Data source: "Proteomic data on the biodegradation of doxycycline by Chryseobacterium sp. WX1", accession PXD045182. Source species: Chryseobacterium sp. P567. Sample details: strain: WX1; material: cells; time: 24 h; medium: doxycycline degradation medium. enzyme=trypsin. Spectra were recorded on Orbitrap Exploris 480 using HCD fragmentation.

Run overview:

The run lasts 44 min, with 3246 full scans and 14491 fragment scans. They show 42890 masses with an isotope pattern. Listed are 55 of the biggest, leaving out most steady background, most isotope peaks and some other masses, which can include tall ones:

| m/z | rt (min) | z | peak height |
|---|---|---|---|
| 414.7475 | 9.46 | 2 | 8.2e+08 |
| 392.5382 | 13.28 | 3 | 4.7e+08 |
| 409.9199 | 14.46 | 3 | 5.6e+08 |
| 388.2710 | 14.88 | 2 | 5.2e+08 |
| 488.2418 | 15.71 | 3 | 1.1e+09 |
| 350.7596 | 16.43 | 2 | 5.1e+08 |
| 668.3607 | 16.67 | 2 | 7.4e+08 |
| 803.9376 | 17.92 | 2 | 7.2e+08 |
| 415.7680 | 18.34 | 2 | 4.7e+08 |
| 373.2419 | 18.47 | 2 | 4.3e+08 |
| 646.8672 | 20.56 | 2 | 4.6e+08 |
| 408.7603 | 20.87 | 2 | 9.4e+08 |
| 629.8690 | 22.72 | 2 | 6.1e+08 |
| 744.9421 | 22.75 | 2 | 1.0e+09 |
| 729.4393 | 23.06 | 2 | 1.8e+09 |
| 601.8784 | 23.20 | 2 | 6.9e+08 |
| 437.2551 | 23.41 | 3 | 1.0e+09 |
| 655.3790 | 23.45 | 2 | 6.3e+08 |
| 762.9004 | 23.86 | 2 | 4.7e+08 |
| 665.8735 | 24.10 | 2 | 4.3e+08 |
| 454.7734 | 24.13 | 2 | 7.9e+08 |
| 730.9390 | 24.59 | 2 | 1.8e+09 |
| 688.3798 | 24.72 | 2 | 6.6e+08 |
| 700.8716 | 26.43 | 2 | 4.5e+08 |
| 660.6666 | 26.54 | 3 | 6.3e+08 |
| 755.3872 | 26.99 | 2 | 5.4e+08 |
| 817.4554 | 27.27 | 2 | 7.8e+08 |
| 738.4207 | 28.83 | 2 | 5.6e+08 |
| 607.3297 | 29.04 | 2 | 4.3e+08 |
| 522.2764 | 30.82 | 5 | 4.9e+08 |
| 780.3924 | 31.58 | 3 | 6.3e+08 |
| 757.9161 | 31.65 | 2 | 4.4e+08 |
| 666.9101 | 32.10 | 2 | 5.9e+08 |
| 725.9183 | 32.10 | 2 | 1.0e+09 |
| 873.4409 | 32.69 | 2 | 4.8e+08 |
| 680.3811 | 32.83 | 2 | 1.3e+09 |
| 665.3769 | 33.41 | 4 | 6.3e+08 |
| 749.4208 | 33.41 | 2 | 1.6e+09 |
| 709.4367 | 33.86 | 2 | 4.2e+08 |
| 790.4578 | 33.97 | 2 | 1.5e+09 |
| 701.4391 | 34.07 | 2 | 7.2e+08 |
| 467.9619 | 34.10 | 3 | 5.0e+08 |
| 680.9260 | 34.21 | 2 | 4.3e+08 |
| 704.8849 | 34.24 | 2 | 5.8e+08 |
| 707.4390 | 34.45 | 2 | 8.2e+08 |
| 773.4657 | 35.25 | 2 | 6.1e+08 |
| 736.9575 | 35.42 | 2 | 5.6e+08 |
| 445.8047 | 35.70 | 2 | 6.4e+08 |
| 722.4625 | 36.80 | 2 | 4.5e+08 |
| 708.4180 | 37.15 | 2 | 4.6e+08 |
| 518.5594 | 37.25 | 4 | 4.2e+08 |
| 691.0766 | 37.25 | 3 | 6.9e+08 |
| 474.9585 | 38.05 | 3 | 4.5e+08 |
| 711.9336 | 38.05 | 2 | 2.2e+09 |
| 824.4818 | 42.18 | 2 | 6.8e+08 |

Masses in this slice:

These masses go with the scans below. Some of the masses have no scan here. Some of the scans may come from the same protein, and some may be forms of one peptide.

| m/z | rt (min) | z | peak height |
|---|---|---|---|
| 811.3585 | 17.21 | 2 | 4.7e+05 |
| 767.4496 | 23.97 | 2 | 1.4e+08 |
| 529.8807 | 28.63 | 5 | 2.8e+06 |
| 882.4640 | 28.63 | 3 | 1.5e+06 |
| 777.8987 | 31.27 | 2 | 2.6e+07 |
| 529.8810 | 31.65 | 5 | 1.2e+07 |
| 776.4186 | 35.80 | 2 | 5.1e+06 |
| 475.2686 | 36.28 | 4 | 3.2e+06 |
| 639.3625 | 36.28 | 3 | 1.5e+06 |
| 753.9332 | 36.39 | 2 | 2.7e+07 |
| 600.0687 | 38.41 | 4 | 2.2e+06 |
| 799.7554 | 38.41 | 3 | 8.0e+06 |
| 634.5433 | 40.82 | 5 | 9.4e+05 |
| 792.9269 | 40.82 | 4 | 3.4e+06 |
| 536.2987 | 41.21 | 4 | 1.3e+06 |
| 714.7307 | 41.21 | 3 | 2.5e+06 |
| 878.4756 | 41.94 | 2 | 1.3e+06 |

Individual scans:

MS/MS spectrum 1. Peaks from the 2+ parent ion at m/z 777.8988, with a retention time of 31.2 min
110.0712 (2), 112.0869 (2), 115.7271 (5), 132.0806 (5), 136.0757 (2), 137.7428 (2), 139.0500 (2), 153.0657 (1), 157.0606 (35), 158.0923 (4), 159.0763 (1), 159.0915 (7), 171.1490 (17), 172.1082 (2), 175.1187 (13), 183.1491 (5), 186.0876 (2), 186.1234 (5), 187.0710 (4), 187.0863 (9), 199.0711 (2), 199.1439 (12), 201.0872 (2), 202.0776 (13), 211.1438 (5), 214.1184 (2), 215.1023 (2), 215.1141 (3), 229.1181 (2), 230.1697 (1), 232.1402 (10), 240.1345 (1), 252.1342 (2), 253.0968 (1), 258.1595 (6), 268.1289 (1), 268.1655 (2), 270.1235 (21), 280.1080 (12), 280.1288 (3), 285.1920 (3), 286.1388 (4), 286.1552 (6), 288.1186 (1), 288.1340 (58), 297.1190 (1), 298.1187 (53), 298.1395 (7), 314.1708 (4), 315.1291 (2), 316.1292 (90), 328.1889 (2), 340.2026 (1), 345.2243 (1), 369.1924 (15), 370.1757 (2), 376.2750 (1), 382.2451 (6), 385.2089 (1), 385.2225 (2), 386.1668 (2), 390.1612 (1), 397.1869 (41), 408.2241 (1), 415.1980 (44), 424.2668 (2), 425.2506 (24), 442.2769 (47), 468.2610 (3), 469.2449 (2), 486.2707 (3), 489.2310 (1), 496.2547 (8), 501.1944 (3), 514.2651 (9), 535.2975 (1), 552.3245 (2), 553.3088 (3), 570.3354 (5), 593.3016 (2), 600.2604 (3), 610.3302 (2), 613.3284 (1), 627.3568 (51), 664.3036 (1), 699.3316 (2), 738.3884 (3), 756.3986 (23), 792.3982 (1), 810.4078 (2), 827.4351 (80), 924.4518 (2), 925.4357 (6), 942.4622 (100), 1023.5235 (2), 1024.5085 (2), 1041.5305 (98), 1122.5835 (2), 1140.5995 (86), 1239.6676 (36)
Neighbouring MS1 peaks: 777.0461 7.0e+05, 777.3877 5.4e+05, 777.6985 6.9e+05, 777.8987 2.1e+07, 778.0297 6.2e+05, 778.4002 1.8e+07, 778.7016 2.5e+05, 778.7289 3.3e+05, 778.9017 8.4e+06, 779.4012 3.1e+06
Rank 1: EWVVVDAEGQPLGR
Match probability: 99%
Next best: none
Identified fragments:
- 112.0869: imm. R-NH3
- 158.0923: y1-NH3
- 159.0763: internal DA-CO
- 159.0915: imm. W
- 171.1490: internal VV-CO
- 175.1187: y1
- 183.1491: internal PL-CO
- 186.0876: internal GQ
- 187.0710: internal DA
- 199.1439: internal VV
- 201.0872: internal AE
- 211.1438: internal PL
- 215.1023: internal VD
- 215.1141: y2-NH3
- 232.1402: y2
- 258.1595: internal WV-CO
- 268.1655: internal PLG
- 286.1388: internal VDA
- 286.1552: internal WV
- 288.1340: a2
- 297.1190: internal EGQ-H2O
- 298.1187: b2-H2O
- 314.1708: internal VVD
- 315.1291: internal EGQ
- 316.1292: b2
- 345.2243: y3
- 385.2089: internal VVDA
- 385.2225: internal WVV
- 386.1668: internal AEGQ
- 397.1869: b3-H2O
- 415.1980: b3
- 424.2668: y4-H2O
- 425.2506: y4-NH3
- 442.2769: y4
- 486.2707: a4
- 496.2547: b4-H2O
- 514.2651: b4
- 553.3088: y5-NH3
- 570.3354: y5
- 610.3302: y6-NH3
- 613.3284: b5
- 627.3568: y6
- 738.3884: y7-H2O
- 756.3986: y7
- 810.4078: y8-NH3
- 827.4351: y8
- 924.4518: y9-H2O
- 925.4357: y9-NH3
- 942.4622: y9
- 1023.5235: y10-H2O
- 1024.5085: y10-NH3
- 1041.5305: y10
- 1122.5835: y11-H2O
- 1140.5995: y11
- 1239.6676: y12

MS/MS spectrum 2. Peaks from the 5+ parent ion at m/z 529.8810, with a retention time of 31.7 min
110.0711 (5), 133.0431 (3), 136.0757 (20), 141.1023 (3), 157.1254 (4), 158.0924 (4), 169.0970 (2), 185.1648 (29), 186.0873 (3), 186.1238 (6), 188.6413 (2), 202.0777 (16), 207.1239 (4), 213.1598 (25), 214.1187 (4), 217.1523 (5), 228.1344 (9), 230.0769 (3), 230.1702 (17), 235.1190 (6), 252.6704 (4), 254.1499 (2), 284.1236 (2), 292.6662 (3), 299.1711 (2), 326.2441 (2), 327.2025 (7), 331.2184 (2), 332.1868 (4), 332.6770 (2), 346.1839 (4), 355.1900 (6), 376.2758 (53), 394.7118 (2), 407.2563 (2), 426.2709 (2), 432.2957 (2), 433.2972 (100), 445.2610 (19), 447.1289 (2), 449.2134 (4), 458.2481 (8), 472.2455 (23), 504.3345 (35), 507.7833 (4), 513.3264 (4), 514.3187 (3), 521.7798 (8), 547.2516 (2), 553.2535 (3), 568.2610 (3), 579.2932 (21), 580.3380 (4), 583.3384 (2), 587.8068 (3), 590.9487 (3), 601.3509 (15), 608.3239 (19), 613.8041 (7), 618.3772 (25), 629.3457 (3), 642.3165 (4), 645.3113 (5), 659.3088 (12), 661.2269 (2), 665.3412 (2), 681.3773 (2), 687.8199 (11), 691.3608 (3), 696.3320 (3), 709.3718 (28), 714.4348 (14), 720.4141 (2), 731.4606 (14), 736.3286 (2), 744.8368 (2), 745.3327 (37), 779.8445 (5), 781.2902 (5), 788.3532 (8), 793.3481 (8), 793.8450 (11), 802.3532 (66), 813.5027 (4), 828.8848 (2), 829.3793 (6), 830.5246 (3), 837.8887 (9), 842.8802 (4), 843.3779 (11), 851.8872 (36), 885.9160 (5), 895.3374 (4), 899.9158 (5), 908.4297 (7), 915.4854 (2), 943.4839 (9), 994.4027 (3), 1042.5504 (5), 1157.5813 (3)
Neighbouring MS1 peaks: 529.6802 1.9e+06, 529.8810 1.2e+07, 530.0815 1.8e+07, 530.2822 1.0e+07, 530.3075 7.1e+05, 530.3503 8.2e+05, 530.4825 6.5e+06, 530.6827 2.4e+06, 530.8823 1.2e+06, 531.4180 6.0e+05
Rank 1: [+229.1629]-TNYTPHVDC[+57.0215]GDNVIVLNAGK[+229.1629]
Match probability: 99%
Next best: none
Identified fragments:
- 110.0711: imm. H
- 133.0431: imm. C(cam)
- 136.0757: imm. Y
- 158.0924: internal NA-CO
- 185.1648: internal VI-CO
- 186.0873: internal NA
- 186.1238: internal NV-CO
- 188.6413: y1 2+
- 207.1239: internal PH-CO
- 213.1598: internal VI
- 214.1187: internal NV
- 217.1523: y2 2+
- 228.1344: internal LN
- 230.0769: internal DN
- 230.1702: tag ion
- 235.1190: internal PH
- 252.6704: y3 2+
- 299.1711: internal LNA
- 326.2441: internal IVL
- 327.2025: internal NVI
- 331.2184: b1
- 376.2758: y1
- 407.2563: y6-NH3 2+
- 426.2709: internal NVIV
- 433.2972: y2
- 445.2610: b2
- 447.1289: internal C[+57.0215]GDN
- 449.2134: internal PHVD
- 472.2455: b6 2+
- 504.3345: y3
- 513.3264: y8-NH3 2+
- 521.7798: b7 2+
- 579.2932: b8 2+
- 601.3509: y4-NH3
- 608.3239: b3
- 618.3772: y4
- 659.3088: b9 2+
- 681.3773: a4
- 687.8199: b10 2+
- 691.3608: b4-H2O
- 709.3718: b4
- 714.4348: y5-NH3
- 731.4606: y5
- 736.3286: b11-H2O 2+
- 745.3327: b11 2+
- 793.3481: b12-H2O 2+
- 793.8450: b12-NH3 2+
- 802.3532: b12 2+
- 813.5027: y6-NH3
- 830.5246: y6
- 842.8802: b13-H2O 2+
- 843.3779: b13-NH3 2+
- 851.8872: b13 2+
- 899.9158: b14-NH3 2+
- 908.4297: b14 2+
- 915.4854: a6
- 943.4839: b6
- 1042.5504: b7
- 1157.5813: b8

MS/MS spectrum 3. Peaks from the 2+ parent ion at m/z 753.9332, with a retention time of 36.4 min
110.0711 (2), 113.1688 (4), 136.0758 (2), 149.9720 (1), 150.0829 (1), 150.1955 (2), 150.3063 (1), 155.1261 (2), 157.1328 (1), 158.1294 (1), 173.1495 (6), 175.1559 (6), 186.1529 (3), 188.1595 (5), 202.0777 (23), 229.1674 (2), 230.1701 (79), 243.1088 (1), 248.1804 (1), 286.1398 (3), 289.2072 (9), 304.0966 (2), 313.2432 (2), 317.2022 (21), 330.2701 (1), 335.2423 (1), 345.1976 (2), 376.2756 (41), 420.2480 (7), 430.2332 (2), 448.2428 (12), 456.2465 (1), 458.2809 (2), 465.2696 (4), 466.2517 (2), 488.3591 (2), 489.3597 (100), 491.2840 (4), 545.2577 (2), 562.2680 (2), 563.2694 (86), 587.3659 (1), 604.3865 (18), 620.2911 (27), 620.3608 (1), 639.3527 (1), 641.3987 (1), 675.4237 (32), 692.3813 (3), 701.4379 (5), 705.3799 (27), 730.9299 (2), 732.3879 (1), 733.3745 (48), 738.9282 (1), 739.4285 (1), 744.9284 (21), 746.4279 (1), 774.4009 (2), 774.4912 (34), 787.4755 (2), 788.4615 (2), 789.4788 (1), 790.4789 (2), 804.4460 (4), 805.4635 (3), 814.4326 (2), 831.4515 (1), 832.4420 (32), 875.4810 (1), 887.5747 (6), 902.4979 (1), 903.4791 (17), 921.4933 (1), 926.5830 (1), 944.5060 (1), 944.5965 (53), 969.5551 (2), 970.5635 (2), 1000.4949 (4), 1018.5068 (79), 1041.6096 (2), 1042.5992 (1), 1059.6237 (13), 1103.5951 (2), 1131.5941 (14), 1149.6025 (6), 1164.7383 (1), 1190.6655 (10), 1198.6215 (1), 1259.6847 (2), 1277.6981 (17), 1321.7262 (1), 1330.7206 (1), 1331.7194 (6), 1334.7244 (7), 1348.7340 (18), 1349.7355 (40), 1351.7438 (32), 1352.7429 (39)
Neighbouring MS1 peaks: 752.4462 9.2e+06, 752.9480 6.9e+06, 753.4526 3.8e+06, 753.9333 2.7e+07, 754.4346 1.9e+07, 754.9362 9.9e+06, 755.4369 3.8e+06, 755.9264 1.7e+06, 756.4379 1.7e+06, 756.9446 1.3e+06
Rank 1: [+229.1629]-SMDGIVADLK[+229.1629]
Match probability: 99%
Next best: none
Identified fragments:
- 230.1701: tag ion
- 286.1398: internal DGI
- 289.2072: a1
- 304.0966: internal MDG
- 317.2022: b1
- 376.2756: y1
- 420.2480: a2
- 430.2332: b2-H2O
- 448.2428: b2
- 489.3597: y2
- 545.2577: b3-H2O
- 563.2694: b3
- 587.3659: y3-NH3
- 604.3865: y3
- 620.2911: b4
- 675.4237: y4
- 705.3799: a5
- 733.3745: b5
- 744.9284: p-H2O 2+
- 774.4912: y5
- 804.4460: a6
- 814.4326: b6-H2O
- 832.4420: b6
- 875.4810: a7
- 887.5747: y6
- 903.4791: b7
- 926.5830: y7-H2O
- 944.5965: y7
- 1000.4949: b8-H2O
- 1018.5068: b8
- 1041.6096: y8-H2O
- 1042.5992: y8-NH3
- 1059.6237: y8
- 1103.5951: a9
- 1131.5941: b9
- 1190.6655: y9

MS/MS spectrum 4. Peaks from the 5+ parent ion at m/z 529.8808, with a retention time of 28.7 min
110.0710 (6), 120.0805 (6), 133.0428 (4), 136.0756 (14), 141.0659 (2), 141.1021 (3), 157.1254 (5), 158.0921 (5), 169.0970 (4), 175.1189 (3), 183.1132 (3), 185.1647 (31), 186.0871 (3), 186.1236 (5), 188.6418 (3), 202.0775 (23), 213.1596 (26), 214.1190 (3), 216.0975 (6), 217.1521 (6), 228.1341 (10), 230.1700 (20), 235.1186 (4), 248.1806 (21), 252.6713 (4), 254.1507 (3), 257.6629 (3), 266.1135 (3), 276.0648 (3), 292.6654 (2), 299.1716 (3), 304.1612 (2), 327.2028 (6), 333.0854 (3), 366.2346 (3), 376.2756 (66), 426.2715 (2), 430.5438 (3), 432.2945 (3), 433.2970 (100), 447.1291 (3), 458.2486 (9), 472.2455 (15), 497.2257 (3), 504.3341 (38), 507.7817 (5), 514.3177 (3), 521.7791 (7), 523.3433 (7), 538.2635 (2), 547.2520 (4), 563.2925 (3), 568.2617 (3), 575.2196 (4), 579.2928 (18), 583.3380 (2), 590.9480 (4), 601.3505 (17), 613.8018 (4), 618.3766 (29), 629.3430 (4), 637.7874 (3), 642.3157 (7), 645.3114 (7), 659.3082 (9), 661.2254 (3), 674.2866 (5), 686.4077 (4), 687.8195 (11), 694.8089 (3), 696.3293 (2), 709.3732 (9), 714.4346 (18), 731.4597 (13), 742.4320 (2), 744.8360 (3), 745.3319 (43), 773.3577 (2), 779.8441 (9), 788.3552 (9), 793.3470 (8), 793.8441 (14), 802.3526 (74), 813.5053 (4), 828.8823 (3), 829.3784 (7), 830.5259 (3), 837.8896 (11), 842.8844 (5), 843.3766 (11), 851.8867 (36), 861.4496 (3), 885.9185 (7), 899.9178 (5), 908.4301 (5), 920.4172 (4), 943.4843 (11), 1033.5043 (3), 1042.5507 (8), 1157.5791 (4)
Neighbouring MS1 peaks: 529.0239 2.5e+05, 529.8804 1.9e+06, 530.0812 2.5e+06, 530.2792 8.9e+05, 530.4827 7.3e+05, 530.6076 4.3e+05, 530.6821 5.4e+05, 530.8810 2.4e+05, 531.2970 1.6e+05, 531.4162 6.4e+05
Same precursor as scan 2, but 3 min earlier. The peaks in common include that scan's y1 2+, y2, y2 2+, y3, y3 2+, y4, y5 and y6.
Rank 1: [+229.1629]-TNYTPHVDC[+57.0215]GDNVIVLNAGK[+229.1629]
Match probability: 99%
Next best: none
Identified fragments:
- 110.0710: imm. H
- 133.0428: imm. C(cam)
- 136.0756: imm. Y
- 158.0921: internal NA-CO
- 185.1647: internal VI-CO
- 186.0871: internal NA
- 186.1236: internal NV-CO
- 188.6418: y1 2+
- 213.1596: internal VI
- 214.1190: internal NV
- 217.1521: y2 2+
- 228.1341: internal LN
- 230.1700: tag ion
- 235.1186: internal PH
- 252.6713: y3 2+
- 276.0648: internal DC[+57.0215]
- 299.1716: internal LNA
- 327.2028: internal NVI
- 333.0854: internal DC[+57.0215]G
- 366.2346: y5 2+
- 376.2756: y1
- 426.2715: internal NVIV
- 433.2970: y2
- 447.1291: internal C[+57.0215]GDN
- 472.2455: b6 2+
- 504.3341: y3
- 521.7791: b7 2+
- 579.2928: b8 2+
- 601.3505: y4-NH3
- 618.3766: y4
- 659.3082: b9 2+
- 687.8195: b10 2+
- 709.3732: b4
- 714.4346: y5-NH3
- 731.4597: y5
- 745.3319: b11 2+
- 793.3470: b12-H2O 2+
- 793.8441: b12-NH3 2+
- 802.3526: b12 2+
- 813.5053: y6-NH3
- 830.5259: y6
- 842.8844: b13-H2O 2+
- 843.3766: b13-NH3 2+
- 851.8867: b13 2+
- 899.9178: b14-NH3 2+
- 908.4301: b14 2+
- 943.4843: b6
- 1042.5507: b7
- 1157.5791: b8

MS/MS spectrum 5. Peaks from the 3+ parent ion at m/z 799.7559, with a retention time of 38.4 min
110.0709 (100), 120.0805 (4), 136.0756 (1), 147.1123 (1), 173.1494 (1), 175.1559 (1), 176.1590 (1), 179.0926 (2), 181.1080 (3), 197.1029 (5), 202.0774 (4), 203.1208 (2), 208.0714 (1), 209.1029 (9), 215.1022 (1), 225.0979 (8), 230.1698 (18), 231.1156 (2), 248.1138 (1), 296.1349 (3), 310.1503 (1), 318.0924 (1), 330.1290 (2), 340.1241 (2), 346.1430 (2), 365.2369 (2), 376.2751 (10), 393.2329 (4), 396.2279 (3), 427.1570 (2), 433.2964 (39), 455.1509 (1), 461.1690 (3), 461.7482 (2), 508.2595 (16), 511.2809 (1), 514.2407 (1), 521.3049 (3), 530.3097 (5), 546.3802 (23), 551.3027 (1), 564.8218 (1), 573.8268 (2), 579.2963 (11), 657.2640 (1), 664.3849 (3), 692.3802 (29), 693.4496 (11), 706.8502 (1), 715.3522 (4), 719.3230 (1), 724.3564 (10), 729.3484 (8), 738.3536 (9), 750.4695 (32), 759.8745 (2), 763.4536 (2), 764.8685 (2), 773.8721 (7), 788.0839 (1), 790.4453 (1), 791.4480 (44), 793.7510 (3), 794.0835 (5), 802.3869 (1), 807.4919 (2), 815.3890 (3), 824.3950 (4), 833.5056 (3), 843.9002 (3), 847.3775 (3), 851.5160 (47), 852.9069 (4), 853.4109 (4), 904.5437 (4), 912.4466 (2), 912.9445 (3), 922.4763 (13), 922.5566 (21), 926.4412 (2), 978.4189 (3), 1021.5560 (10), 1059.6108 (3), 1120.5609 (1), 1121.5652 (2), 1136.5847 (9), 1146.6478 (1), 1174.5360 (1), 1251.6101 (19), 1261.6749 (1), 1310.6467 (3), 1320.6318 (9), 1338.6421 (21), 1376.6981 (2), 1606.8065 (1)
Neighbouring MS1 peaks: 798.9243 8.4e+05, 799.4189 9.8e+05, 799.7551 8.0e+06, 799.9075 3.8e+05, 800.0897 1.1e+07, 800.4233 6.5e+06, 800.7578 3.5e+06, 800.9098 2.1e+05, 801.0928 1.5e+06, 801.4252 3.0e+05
Rank 1: [+229.1629]-YDALVMVDDSHATGFIGK[+229.1629]
Match probability: 99%
Next best: none
Identified fragments:
- 110.0709: imm. H
- 120.0805: imm. F
- 136.0756: imm. Y
- 181.1080: internal HA-CO
- 197.1029: internal SH-CO
- 203.1208: internal VM-CO
- 209.1029: internal HA
- 215.1022: internal VD
- 225.0979: internal SH
- 230.1698: tag ion
- 231.1156: internal VM
- 296.1349: internal SHA
- 310.1503: internal HAT
- 318.0924: internal DDS
- 330.1290: internal VDD
- 340.1241: internal DSH
- 346.1430: internal MVD
- 365.2369: a1
- 376.2751: y1
- 393.2329: b1
- 433.2964: y2
- 455.1509: internal DDSH
- 461.1690: internal MVDD
- 508.2595: b2
- 521.3049: y8-H2O 2+
- 530.3097: y8 2+
- 546.3802: y3
- 551.3027: a3
- 564.8218: y9-H2O 2+
- 573.8268: y9 2+
- 579.2963: b3
- 664.3849: a4
- 692.3802: b4
- 693.4496: y4
- 729.3484: b11-H2O 2+
- 738.3536: b11 2+
- 750.4695: y5
- 763.4536: a5
- 764.8685: b12-H2O 2+
- 773.8721: b12 2+
- 791.4480: b5
- 793.7510: p-H2O 3+
- 794.0835: p-NH3 3+
- 815.3890: b13-H2O 2+
- 824.3950: b13 2+
- 833.5056: y6-H2O
- 843.9002: b14-H2O 2+
- 851.5160: y6
- 852.9069: b14 2+
- 853.4109: b14 2+ 13C
- 904.5437: y7-H2O
- 922.5566: y7
- 926.4412: b15 2+
- 1021.5560: b7
- 1059.6108: y8
- 1136.5847: b8
- 1146.6478: y9
- 1251.6101: b9
- 1261.6749: y10
- 1310.6467: a10
- 1320.6318: b10-H2O
- 1338.6421: b10
- 1376.6981: y11
- 1606.8065: y13

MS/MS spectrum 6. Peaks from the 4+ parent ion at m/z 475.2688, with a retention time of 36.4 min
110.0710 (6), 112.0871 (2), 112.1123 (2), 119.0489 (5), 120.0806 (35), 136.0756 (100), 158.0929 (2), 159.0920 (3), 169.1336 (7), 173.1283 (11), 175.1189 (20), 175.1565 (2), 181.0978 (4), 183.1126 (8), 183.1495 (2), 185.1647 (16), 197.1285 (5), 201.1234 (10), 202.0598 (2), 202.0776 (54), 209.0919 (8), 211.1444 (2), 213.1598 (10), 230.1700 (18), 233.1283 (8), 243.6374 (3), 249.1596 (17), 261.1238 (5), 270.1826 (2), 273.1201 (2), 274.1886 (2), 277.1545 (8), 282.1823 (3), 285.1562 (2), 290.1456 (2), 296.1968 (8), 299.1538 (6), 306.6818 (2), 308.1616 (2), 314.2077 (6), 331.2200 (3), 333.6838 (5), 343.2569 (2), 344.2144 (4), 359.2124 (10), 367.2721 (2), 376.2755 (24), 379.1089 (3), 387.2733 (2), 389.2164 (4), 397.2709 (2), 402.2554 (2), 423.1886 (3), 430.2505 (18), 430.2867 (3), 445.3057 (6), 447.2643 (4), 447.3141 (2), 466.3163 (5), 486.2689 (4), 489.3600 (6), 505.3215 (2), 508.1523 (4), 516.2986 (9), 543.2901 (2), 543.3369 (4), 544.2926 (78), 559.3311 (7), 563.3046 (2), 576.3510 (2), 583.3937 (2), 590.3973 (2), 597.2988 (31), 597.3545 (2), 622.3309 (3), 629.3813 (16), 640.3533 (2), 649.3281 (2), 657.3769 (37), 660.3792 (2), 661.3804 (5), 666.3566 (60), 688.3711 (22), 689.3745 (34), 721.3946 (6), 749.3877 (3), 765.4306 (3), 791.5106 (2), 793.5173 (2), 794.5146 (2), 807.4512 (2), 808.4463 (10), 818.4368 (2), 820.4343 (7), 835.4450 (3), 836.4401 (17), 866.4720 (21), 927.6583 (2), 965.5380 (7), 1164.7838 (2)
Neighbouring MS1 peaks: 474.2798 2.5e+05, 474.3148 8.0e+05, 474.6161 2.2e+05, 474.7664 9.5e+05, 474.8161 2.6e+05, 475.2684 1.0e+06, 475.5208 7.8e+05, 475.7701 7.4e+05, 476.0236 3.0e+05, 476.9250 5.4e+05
Rank 1: [+229.1629]-EANIYIVTVPT[-18.0106]PVDR
Match probability: 90%
Next best: none
Identified fragments:
- 112.0871: imm. R-NH3
- 136.0756: imm. Y
- 158.0929: y1-NH3
- 169.1336: internal VP-CO
- 173.1283: internal VT-CO
- 175.1189: y1
- 181.0978: internal PT[-18.0106]
- 183.1126: internal VT-H2O
- 185.1647: internal IV-CO
- 197.1285: internal VP
- 201.1234: internal VT
- 213.1598: internal IV
- 230.1700: tag ion
- 243.6374: y4 2+
- 249.1596: internal IY-CO
- 273.1201: y2-NH3
- 277.1545: internal IY
- 285.1562: y5 2+
- 290.1456: y2
- 296.1968: internal IVT-H2O
- 314.2077: internal IVT
- 331.2200: a1
- 333.6838: y6 2+
- 359.2124: b1
- 389.2164: y3
- 402.2554: a2
- 430.2505: b2
- 486.2689: y4
- 516.2986: a3
- 544.2926: b3
- 629.3813: a4
- 640.3533: b4-NH3
- 649.3281: y6-NH3
- 657.3769: b4
- 666.3566: y6
- 765.4306: y7
- 820.4343: b5
- 866.4720: y8
- 965.5380: y9

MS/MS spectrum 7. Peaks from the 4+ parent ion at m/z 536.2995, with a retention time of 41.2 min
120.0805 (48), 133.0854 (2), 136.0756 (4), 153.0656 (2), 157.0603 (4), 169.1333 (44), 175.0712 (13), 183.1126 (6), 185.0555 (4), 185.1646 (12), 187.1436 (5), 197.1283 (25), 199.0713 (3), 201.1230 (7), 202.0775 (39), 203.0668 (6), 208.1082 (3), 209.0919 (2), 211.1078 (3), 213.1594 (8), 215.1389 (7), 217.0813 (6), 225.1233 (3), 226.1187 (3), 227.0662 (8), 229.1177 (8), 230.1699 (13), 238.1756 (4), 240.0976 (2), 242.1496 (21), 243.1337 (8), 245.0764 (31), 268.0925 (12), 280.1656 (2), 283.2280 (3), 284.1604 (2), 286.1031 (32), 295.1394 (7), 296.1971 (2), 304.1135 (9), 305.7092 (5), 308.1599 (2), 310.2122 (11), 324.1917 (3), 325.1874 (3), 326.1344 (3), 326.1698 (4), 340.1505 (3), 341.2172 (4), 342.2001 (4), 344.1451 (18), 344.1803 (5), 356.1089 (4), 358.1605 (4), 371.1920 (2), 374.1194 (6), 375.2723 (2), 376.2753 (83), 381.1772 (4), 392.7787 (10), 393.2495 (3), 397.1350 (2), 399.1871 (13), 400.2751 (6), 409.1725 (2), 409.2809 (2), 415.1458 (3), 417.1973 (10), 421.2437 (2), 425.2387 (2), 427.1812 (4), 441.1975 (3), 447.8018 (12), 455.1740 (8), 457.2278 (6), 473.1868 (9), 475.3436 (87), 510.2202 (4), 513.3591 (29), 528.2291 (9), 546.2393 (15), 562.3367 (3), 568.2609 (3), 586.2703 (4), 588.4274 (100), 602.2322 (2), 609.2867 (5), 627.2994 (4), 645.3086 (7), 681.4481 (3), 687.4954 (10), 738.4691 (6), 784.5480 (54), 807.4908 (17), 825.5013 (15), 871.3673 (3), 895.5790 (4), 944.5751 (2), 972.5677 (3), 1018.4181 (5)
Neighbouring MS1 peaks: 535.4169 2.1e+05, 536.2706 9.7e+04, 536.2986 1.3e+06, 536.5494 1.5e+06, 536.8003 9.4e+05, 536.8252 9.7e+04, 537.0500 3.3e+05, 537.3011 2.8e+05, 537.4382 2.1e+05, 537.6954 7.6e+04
Rank 1: DSTLEVEDEVLQPVLVK[+229.1629]
Match probability: 99%
Next best: none
Identified fragments:
- 169.1333: internal PV-CO
- 175.0712: a2
- 185.0555: b2-H2O
- 185.1646: internal VL-CO
- 187.1436: internal TL-CO
- 197.1283: internal PV
- 201.1230: internal EV-CO
- 203.0668: b2
- 211.1078: internal EV-H2O
- 213.1594: internal VL
- 215.1389: internal TL
- 217.0813: internal ED-CO
- 225.1233: internal LE-H2O
- 226.1187: internal QP
- 227.0662: internal ED-H2O
- 229.1177: internal EV
- 230.1699: tag ion
- 238.1756: y2 2+
- 242.1496: internal LQ
- 243.1337: internal LE
- 245.0764: internal ED
- 286.1031: b3-H2O
- 304.1135: b3
- 310.2122: internal PVL
- 324.1917: internal LEV-H2O
- 325.1874: internal QPV
- 326.1344: internal VED-H2O
- 326.1698: internal TLE-H2O
- 340.1505: internal EVE-H2O
- 341.2172: internal VLQ
- 342.2001: internal LEV
- 344.1451: internal VED
- 344.1803: internal TLE
- 356.1089: internal EDE-H2O
- 358.1605: internal EVE
- 374.1194: internal EDE
- 376.2753: y1
- 392.7787: y5 2+
- 399.1871: b4-H2O
- 409.2809: internal PVLV
- 417.1973: b4
- 457.2278: internal DEVL
- 473.1868: internal EVED
- 475.3436: y2
- 528.2291: b5-H2O
- 546.2393: b5
- 588.4274: y3
- 627.2994: b6-H2O
- 645.3086: b6
- 687.4954: y4
- 784.5480: y5
- 871.3673: b8-H2O
- 895.5790: y6-NH3
- 1018.4181: b9

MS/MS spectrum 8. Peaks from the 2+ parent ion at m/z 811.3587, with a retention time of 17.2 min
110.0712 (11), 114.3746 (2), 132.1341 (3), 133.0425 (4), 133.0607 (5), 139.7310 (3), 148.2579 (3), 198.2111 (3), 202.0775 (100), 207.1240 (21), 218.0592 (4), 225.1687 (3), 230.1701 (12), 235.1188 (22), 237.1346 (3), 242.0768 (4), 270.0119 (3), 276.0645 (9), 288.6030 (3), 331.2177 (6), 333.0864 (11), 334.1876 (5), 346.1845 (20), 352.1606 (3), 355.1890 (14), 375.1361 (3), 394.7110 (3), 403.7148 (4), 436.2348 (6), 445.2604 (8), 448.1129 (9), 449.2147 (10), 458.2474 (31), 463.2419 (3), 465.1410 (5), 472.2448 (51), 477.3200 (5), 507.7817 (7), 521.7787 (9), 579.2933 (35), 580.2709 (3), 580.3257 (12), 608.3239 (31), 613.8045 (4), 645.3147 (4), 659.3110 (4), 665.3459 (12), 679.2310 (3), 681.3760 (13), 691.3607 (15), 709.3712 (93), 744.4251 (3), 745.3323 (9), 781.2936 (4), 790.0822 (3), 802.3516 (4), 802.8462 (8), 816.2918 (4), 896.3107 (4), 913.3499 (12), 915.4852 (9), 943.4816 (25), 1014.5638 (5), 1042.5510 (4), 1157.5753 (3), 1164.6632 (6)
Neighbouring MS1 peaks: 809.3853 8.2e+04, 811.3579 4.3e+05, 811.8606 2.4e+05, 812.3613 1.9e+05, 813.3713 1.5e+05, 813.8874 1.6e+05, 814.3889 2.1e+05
Relative to scan 4, the neutral mass is about 1023.66 Da lighter. The peaks in common include scan 4's b6, b6 2+, b7, b7 2+, b8, b8 2+, b9 2+ and b11 2+.
Rank 1: [+229.1629]-TNYTPHVDC[+57.0215]GDN
Match probability: 99%
Next best: none
Identified fragments:
- 110.0712: imm. H
- 133.0425: imm. C(cam)
- 133.0607: y1
- 207.1240: internal PH-CO
- 218.0592: internal C[+57.0215]G
- 230.1701: tag ion
- 235.1188: internal PH
- 237.1346: internal HV
- 276.0645: internal DC[+57.0215]
- 331.2177: b1
- 333.0864: internal DC[+57.0215]G
- 334.1876: internal PHV
- 352.1606: internal HVD
- 375.1361: internal VDC[+57.0215]
- 445.2604: b2
- 448.1129: y4-NH3
- 449.2147: internal PHVD
- 463.2419: b6-H2O 2+
- 465.1410: y4
- 472.2448: b6 2+
- 521.7787: b7 2+
- 579.2933: b8 2+
- 580.3257: a3
- 608.3239: b3
- 659.3110: b9 2+
- 679.2310: y6
- 681.3760: a4
- 691.3607: b4-H2O
- 709.3712: b4
- 745.3323: b11 2+
- 802.3516: p-H2O 2+
- 802.8462: p-NH3 2+
- 816.2918: y7
- 913.3499: y8
- 915.4852: a6
- 943.4816: b6
- 1042.5510: b7
- 1157.5753: b8

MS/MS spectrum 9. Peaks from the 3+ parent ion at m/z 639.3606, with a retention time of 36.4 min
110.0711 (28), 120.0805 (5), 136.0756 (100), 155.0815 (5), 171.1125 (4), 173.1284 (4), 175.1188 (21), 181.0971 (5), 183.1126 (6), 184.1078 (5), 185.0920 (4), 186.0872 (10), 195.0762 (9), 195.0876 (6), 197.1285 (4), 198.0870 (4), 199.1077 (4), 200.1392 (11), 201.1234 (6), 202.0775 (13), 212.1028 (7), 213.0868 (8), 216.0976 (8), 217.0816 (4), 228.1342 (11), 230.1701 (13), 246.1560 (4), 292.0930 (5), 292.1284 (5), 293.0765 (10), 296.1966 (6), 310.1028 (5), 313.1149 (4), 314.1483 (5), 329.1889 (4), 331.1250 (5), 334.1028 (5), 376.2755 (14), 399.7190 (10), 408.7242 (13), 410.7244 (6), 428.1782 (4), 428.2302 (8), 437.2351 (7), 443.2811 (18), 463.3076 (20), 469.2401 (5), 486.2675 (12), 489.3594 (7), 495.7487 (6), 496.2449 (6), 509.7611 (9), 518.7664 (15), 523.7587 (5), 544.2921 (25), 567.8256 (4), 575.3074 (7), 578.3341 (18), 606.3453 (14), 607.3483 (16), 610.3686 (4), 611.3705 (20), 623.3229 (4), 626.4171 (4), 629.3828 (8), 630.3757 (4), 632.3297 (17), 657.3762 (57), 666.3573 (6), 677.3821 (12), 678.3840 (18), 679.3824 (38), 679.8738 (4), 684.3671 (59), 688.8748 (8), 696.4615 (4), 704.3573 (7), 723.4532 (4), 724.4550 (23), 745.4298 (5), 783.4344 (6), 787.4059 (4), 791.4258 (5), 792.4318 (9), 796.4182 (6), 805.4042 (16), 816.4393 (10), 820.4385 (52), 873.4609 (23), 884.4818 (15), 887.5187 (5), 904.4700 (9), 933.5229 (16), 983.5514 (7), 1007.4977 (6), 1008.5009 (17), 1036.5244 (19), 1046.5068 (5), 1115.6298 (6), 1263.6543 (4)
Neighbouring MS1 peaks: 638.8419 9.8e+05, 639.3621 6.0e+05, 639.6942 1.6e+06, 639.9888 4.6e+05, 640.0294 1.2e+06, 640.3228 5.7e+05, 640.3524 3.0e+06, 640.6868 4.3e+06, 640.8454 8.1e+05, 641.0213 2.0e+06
Relative to scan 6, the neutral mass is about 18.01 Da heavier. The peaks in common include that scan's b3, b4, b5, y1 and y4. Moved by the same mass: scan 6's y6 to 684.3671, y7 to 783.4344, y8 to 884.4818, y9 to 983.5514.
Rank 1: [+229.1629]-EANIYIVTVPTPVDR
Match probability: 99%
Next best: none
Identified fragments:
- 136.0756: imm. Y
- 175.1188: y1
- 230.1701: tag ion
- 469.2401: y4-NH3
- 486.2675: y4
- 544.2921: b3
- 629.3828: a4
- 657.3762: b4
- 666.3573: y6-H2O
- 678.3840: y12-NH3 2+
- 684.3671: y6
- 783.4344: y7
- 820.4385: b5
- 884.4818: y8
- 933.5229: b6
- 983.5514: y9
- 1115.6298: b8-H2O

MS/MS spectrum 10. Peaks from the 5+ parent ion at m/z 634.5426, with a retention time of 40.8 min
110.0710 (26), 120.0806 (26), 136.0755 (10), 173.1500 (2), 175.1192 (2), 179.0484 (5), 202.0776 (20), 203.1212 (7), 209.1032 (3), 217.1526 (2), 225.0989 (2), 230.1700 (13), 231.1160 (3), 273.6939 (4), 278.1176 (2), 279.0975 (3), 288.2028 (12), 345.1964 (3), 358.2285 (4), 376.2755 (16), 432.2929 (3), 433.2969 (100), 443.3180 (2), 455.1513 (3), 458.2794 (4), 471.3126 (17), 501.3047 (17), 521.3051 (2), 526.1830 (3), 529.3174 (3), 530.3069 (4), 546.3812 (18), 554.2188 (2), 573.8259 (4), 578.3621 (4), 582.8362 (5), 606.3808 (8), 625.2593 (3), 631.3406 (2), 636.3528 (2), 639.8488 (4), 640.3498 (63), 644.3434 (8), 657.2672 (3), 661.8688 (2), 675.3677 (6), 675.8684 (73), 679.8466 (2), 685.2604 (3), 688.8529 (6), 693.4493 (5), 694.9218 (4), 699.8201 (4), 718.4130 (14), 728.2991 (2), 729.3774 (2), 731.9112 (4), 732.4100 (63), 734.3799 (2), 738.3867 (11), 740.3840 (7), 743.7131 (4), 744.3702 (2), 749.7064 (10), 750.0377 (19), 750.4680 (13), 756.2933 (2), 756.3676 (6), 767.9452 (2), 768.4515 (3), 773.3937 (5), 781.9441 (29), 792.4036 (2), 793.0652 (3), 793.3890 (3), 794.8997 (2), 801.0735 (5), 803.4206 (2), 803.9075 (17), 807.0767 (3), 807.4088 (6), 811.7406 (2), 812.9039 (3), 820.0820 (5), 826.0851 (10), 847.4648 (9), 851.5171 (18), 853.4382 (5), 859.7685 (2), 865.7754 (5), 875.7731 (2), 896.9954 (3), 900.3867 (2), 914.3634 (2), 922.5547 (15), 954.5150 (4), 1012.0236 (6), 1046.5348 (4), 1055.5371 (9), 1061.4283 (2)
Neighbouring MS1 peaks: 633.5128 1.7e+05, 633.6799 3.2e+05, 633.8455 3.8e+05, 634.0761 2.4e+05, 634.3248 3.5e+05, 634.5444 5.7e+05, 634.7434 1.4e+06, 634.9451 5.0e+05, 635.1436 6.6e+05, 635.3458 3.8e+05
Against scan 5, the neutral mass is about 771.43 Da heavier. The peaks in common include scan 5's y2, y3, y4, y5, y6, y7, y8 2+ and y9 2+.
Rank 1: [+229.1629]-DLADK[+229.1629]YDALVMVDDSHATGFIGK[+229.1629]
Match probability: 99%
Next best: none
Identified fragments:
- 110.0710: imm. H
- 120.0806: imm. F
- 136.0755: imm. Y
- 203.1212: internal VM-CO
- 209.1032: internal HA
- 217.1526: y2 2+
- 225.0989: internal SH
- 230.1700: tag ion
- 231.1160: internal VM
- 273.6939: y3 2+
- 279.0975: internal YD
- 345.1964: b1
- 376.2755: y1
- 433.2969: y2
- 455.1513: internal DDSH
- 458.2794: b2
- 501.3047: b5 2+
- 521.3051: y8-H2O 2+
- 529.3174: b3
- 530.3069: y8 2+
- 546.3812: y3
- 573.8259: y9 2+
- 582.8362: b6 2+
- 631.3406: y10 2+
- 636.3528: internal DK[+229.1629]Y
- 640.3498: b7 2+
- 644.3434: b4
- 675.8684: b8 2+
- 679.8466: y11-H2O 2+
- 688.8529: y11 2+
- 693.4493: y4
- 729.3774: y12-H2O 2+
- 732.4100: b9 2+
- 738.3867: y12 2+
- 750.4680: y5
- 773.3937: b17 3+
- 781.9441: b10 2+
- 794.8997: y13-H2O 2+
- 803.9075: y13 2+
- 807.0767: b18 3+
- 807.4088: b18 3+ 13C
- 826.0851: b19 3+
- 847.4648: b11 2+
- 851.5171: y6
- 853.4382: y14 2+
- 896.9954: b12 2+
- 922.5547: y7
- 954.5150: b13 2+
- 1012.0236: b14 2+
- 1046.5348: b15-H2O 2+
- 1055.5371: b15 2+

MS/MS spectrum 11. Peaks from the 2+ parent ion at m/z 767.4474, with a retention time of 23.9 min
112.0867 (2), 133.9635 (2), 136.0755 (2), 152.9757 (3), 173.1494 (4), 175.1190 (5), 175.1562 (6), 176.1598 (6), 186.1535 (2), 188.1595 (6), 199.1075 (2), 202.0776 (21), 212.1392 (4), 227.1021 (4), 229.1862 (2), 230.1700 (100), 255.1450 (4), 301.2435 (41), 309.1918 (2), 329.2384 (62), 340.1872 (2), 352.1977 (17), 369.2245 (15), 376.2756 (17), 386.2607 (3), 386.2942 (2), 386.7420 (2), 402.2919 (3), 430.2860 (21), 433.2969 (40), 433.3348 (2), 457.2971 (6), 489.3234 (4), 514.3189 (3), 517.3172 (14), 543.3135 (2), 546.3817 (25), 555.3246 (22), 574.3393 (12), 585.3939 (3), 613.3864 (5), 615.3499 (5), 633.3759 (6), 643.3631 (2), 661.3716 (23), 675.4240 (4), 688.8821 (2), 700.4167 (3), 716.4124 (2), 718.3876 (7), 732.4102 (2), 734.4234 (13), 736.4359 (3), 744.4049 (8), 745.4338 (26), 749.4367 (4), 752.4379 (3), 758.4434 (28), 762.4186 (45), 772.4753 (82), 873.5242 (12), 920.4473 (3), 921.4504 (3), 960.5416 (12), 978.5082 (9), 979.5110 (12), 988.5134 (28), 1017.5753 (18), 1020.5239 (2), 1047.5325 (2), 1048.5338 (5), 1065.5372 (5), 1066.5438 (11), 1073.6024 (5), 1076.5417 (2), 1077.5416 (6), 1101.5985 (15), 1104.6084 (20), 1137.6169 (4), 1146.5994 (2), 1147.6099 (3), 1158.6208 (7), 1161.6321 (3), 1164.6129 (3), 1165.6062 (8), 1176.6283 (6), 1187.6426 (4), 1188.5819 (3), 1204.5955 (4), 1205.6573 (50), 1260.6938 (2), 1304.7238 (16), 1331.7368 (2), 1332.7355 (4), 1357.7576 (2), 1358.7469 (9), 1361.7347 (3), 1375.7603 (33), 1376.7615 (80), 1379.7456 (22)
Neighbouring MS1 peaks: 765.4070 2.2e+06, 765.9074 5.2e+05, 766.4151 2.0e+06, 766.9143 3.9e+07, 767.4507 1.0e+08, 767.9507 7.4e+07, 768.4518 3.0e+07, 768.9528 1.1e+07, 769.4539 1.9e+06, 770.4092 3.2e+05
Rank 1: [+229.1629]-VTSGSTPEIGK[+229.1629]
Match probability: 99%
Next best: none
Identified fragments:
- 199.1075: internal TP
- 227.1021: internal PE
- 230.1700: tag ion
- 301.2435: a1
- 329.2384: b1
- 340.1872: internal PEI
- 376.2756: y1
- 386.7420: y5 2+
- 402.2919: a2
- 430.2860: b2
- 433.2969: y2
- 489.3234: a3
- 517.3172: b3
- 546.3817: y3
- 574.3393: b4
- 633.3759: a5
- 643.3631: b5-H2O
- 661.3716: b5
- 675.4240: y4
- 734.4234: a6
- 744.4049: b6-H2O
- 758.4434: p-H2O 2+
- 762.4186: b6
- 772.4753: y5
- 873.5242: y6
- 988.5134: b8
- 1017.5753: y8
- 1073.6024: a9
- 1101.5985: b9
- 1104.6084: y9
- 1158.6208: b10
- 1187.6426: y10-H2O
- 1205.6573: y10
Probably co-isolated: [+229.1629]-VQGVSYDSVPPR, 2+, precursor 766.92. Ions: y1 175.1190, y3 369.2245, b2 457.2971, b3 514.3189, y5 555.3246, b4 613.3864, b5 700.4167, y8 920.4473, b7 978.5082, b8 1065.5372, y10 1076.5417, b9 1164.6129, y11 1204.5955

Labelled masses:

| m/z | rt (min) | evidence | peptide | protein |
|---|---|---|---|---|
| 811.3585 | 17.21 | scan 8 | [+229.1629]-TNYTPHVDC[+57.0215]GDN | rplM |
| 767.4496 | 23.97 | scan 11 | [+229.1629]-VTSGSTPEIGK[+229.1629] | Nucleotide sugar dehydrogenase (A0A411DQT2) |
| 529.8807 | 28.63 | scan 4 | [+229.1629]-TNYTPHVDC[+57.0215]GDNVIVLNAGK[+229.1629] | rplM |
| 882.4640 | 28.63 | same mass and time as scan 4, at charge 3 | [+229.1629]-TNYTPHVDC[+57.0215]GDNVIVLNAGK[+229.1629] | rplM |
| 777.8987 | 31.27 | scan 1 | EWVVVDAEGQPLGR | rplM |
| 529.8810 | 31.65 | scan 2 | [+229.1629]-TNYTPHVDC[+57.0215]GDNVIVLNAGK[+229.1629] | rplM |
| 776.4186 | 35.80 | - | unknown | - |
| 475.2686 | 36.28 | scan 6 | [+229.1629]-EANIYIVTVPT[-18.0106]PVDR | Nucleotide sugar dehydrogenase (A0A411DQT2) |
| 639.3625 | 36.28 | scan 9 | [+229.1629]-EANIYIVTVPTPVDR | Nucleotide sugar dehydrogenase (A0A411DQT2) |
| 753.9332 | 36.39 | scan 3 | [+229.1629]-SMDGIVADLK[+229.1629] | kbl |
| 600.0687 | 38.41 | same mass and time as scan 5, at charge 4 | [+229.1629]-YDALVMVDDSHATGFIGK[+229.1629] | kbl |
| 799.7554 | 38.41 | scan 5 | [+229.1629]-YDALVMVDDSHATGFIGK[+229.1629] | kbl |
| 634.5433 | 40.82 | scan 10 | [+229.1629]-DLADK[+229.1629]YDALVMVDDSHATGFIGK[+229.1629] | kbl |
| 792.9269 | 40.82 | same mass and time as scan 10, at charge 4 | [+229.1629]-DLADK[+229.1629]YDALVMVDDSHATGFIGK[+229.1629] | kbl |
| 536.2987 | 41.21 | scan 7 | DSTLEVEDEVLQPVLVK[+229.1629] | Nucleotide sugar dehydrogenase (A0A411DQT2) |
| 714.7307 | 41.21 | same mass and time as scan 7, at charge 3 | DSTLEVEDEVLQPVLVK[+229.1629] | Nucleotide sugar dehydrogenase (A0A411DQT2) |
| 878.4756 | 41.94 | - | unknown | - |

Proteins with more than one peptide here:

- Scans 1, 2, 4 and 8: 3 peptides of Large ribosomal subunit protein uL13 (rplM, A0A1N7QVY3, Chryseobacterium gambrini). These scans cover residues 19-32 and 47-66 of its 151 residues.
- Scans 3, 5 and 10: 3 peptides of 2-amino-3-ketobutyrate coenzyme A ligase (kbl, A0A0N1KTB3, Chryseobacterium indologenes). These scans cover residues 185-194 and 198-220 of its 398 residues.
- Scans 6, 7, 9 and 11: 3 peptides of Nucleotide sugar dehydrogenase (EU348_16750, A0A411DQT2, Chryseobacterium indologenes). These scans cover residues 47-63, 85-99 and 180-190 of its 431 residues.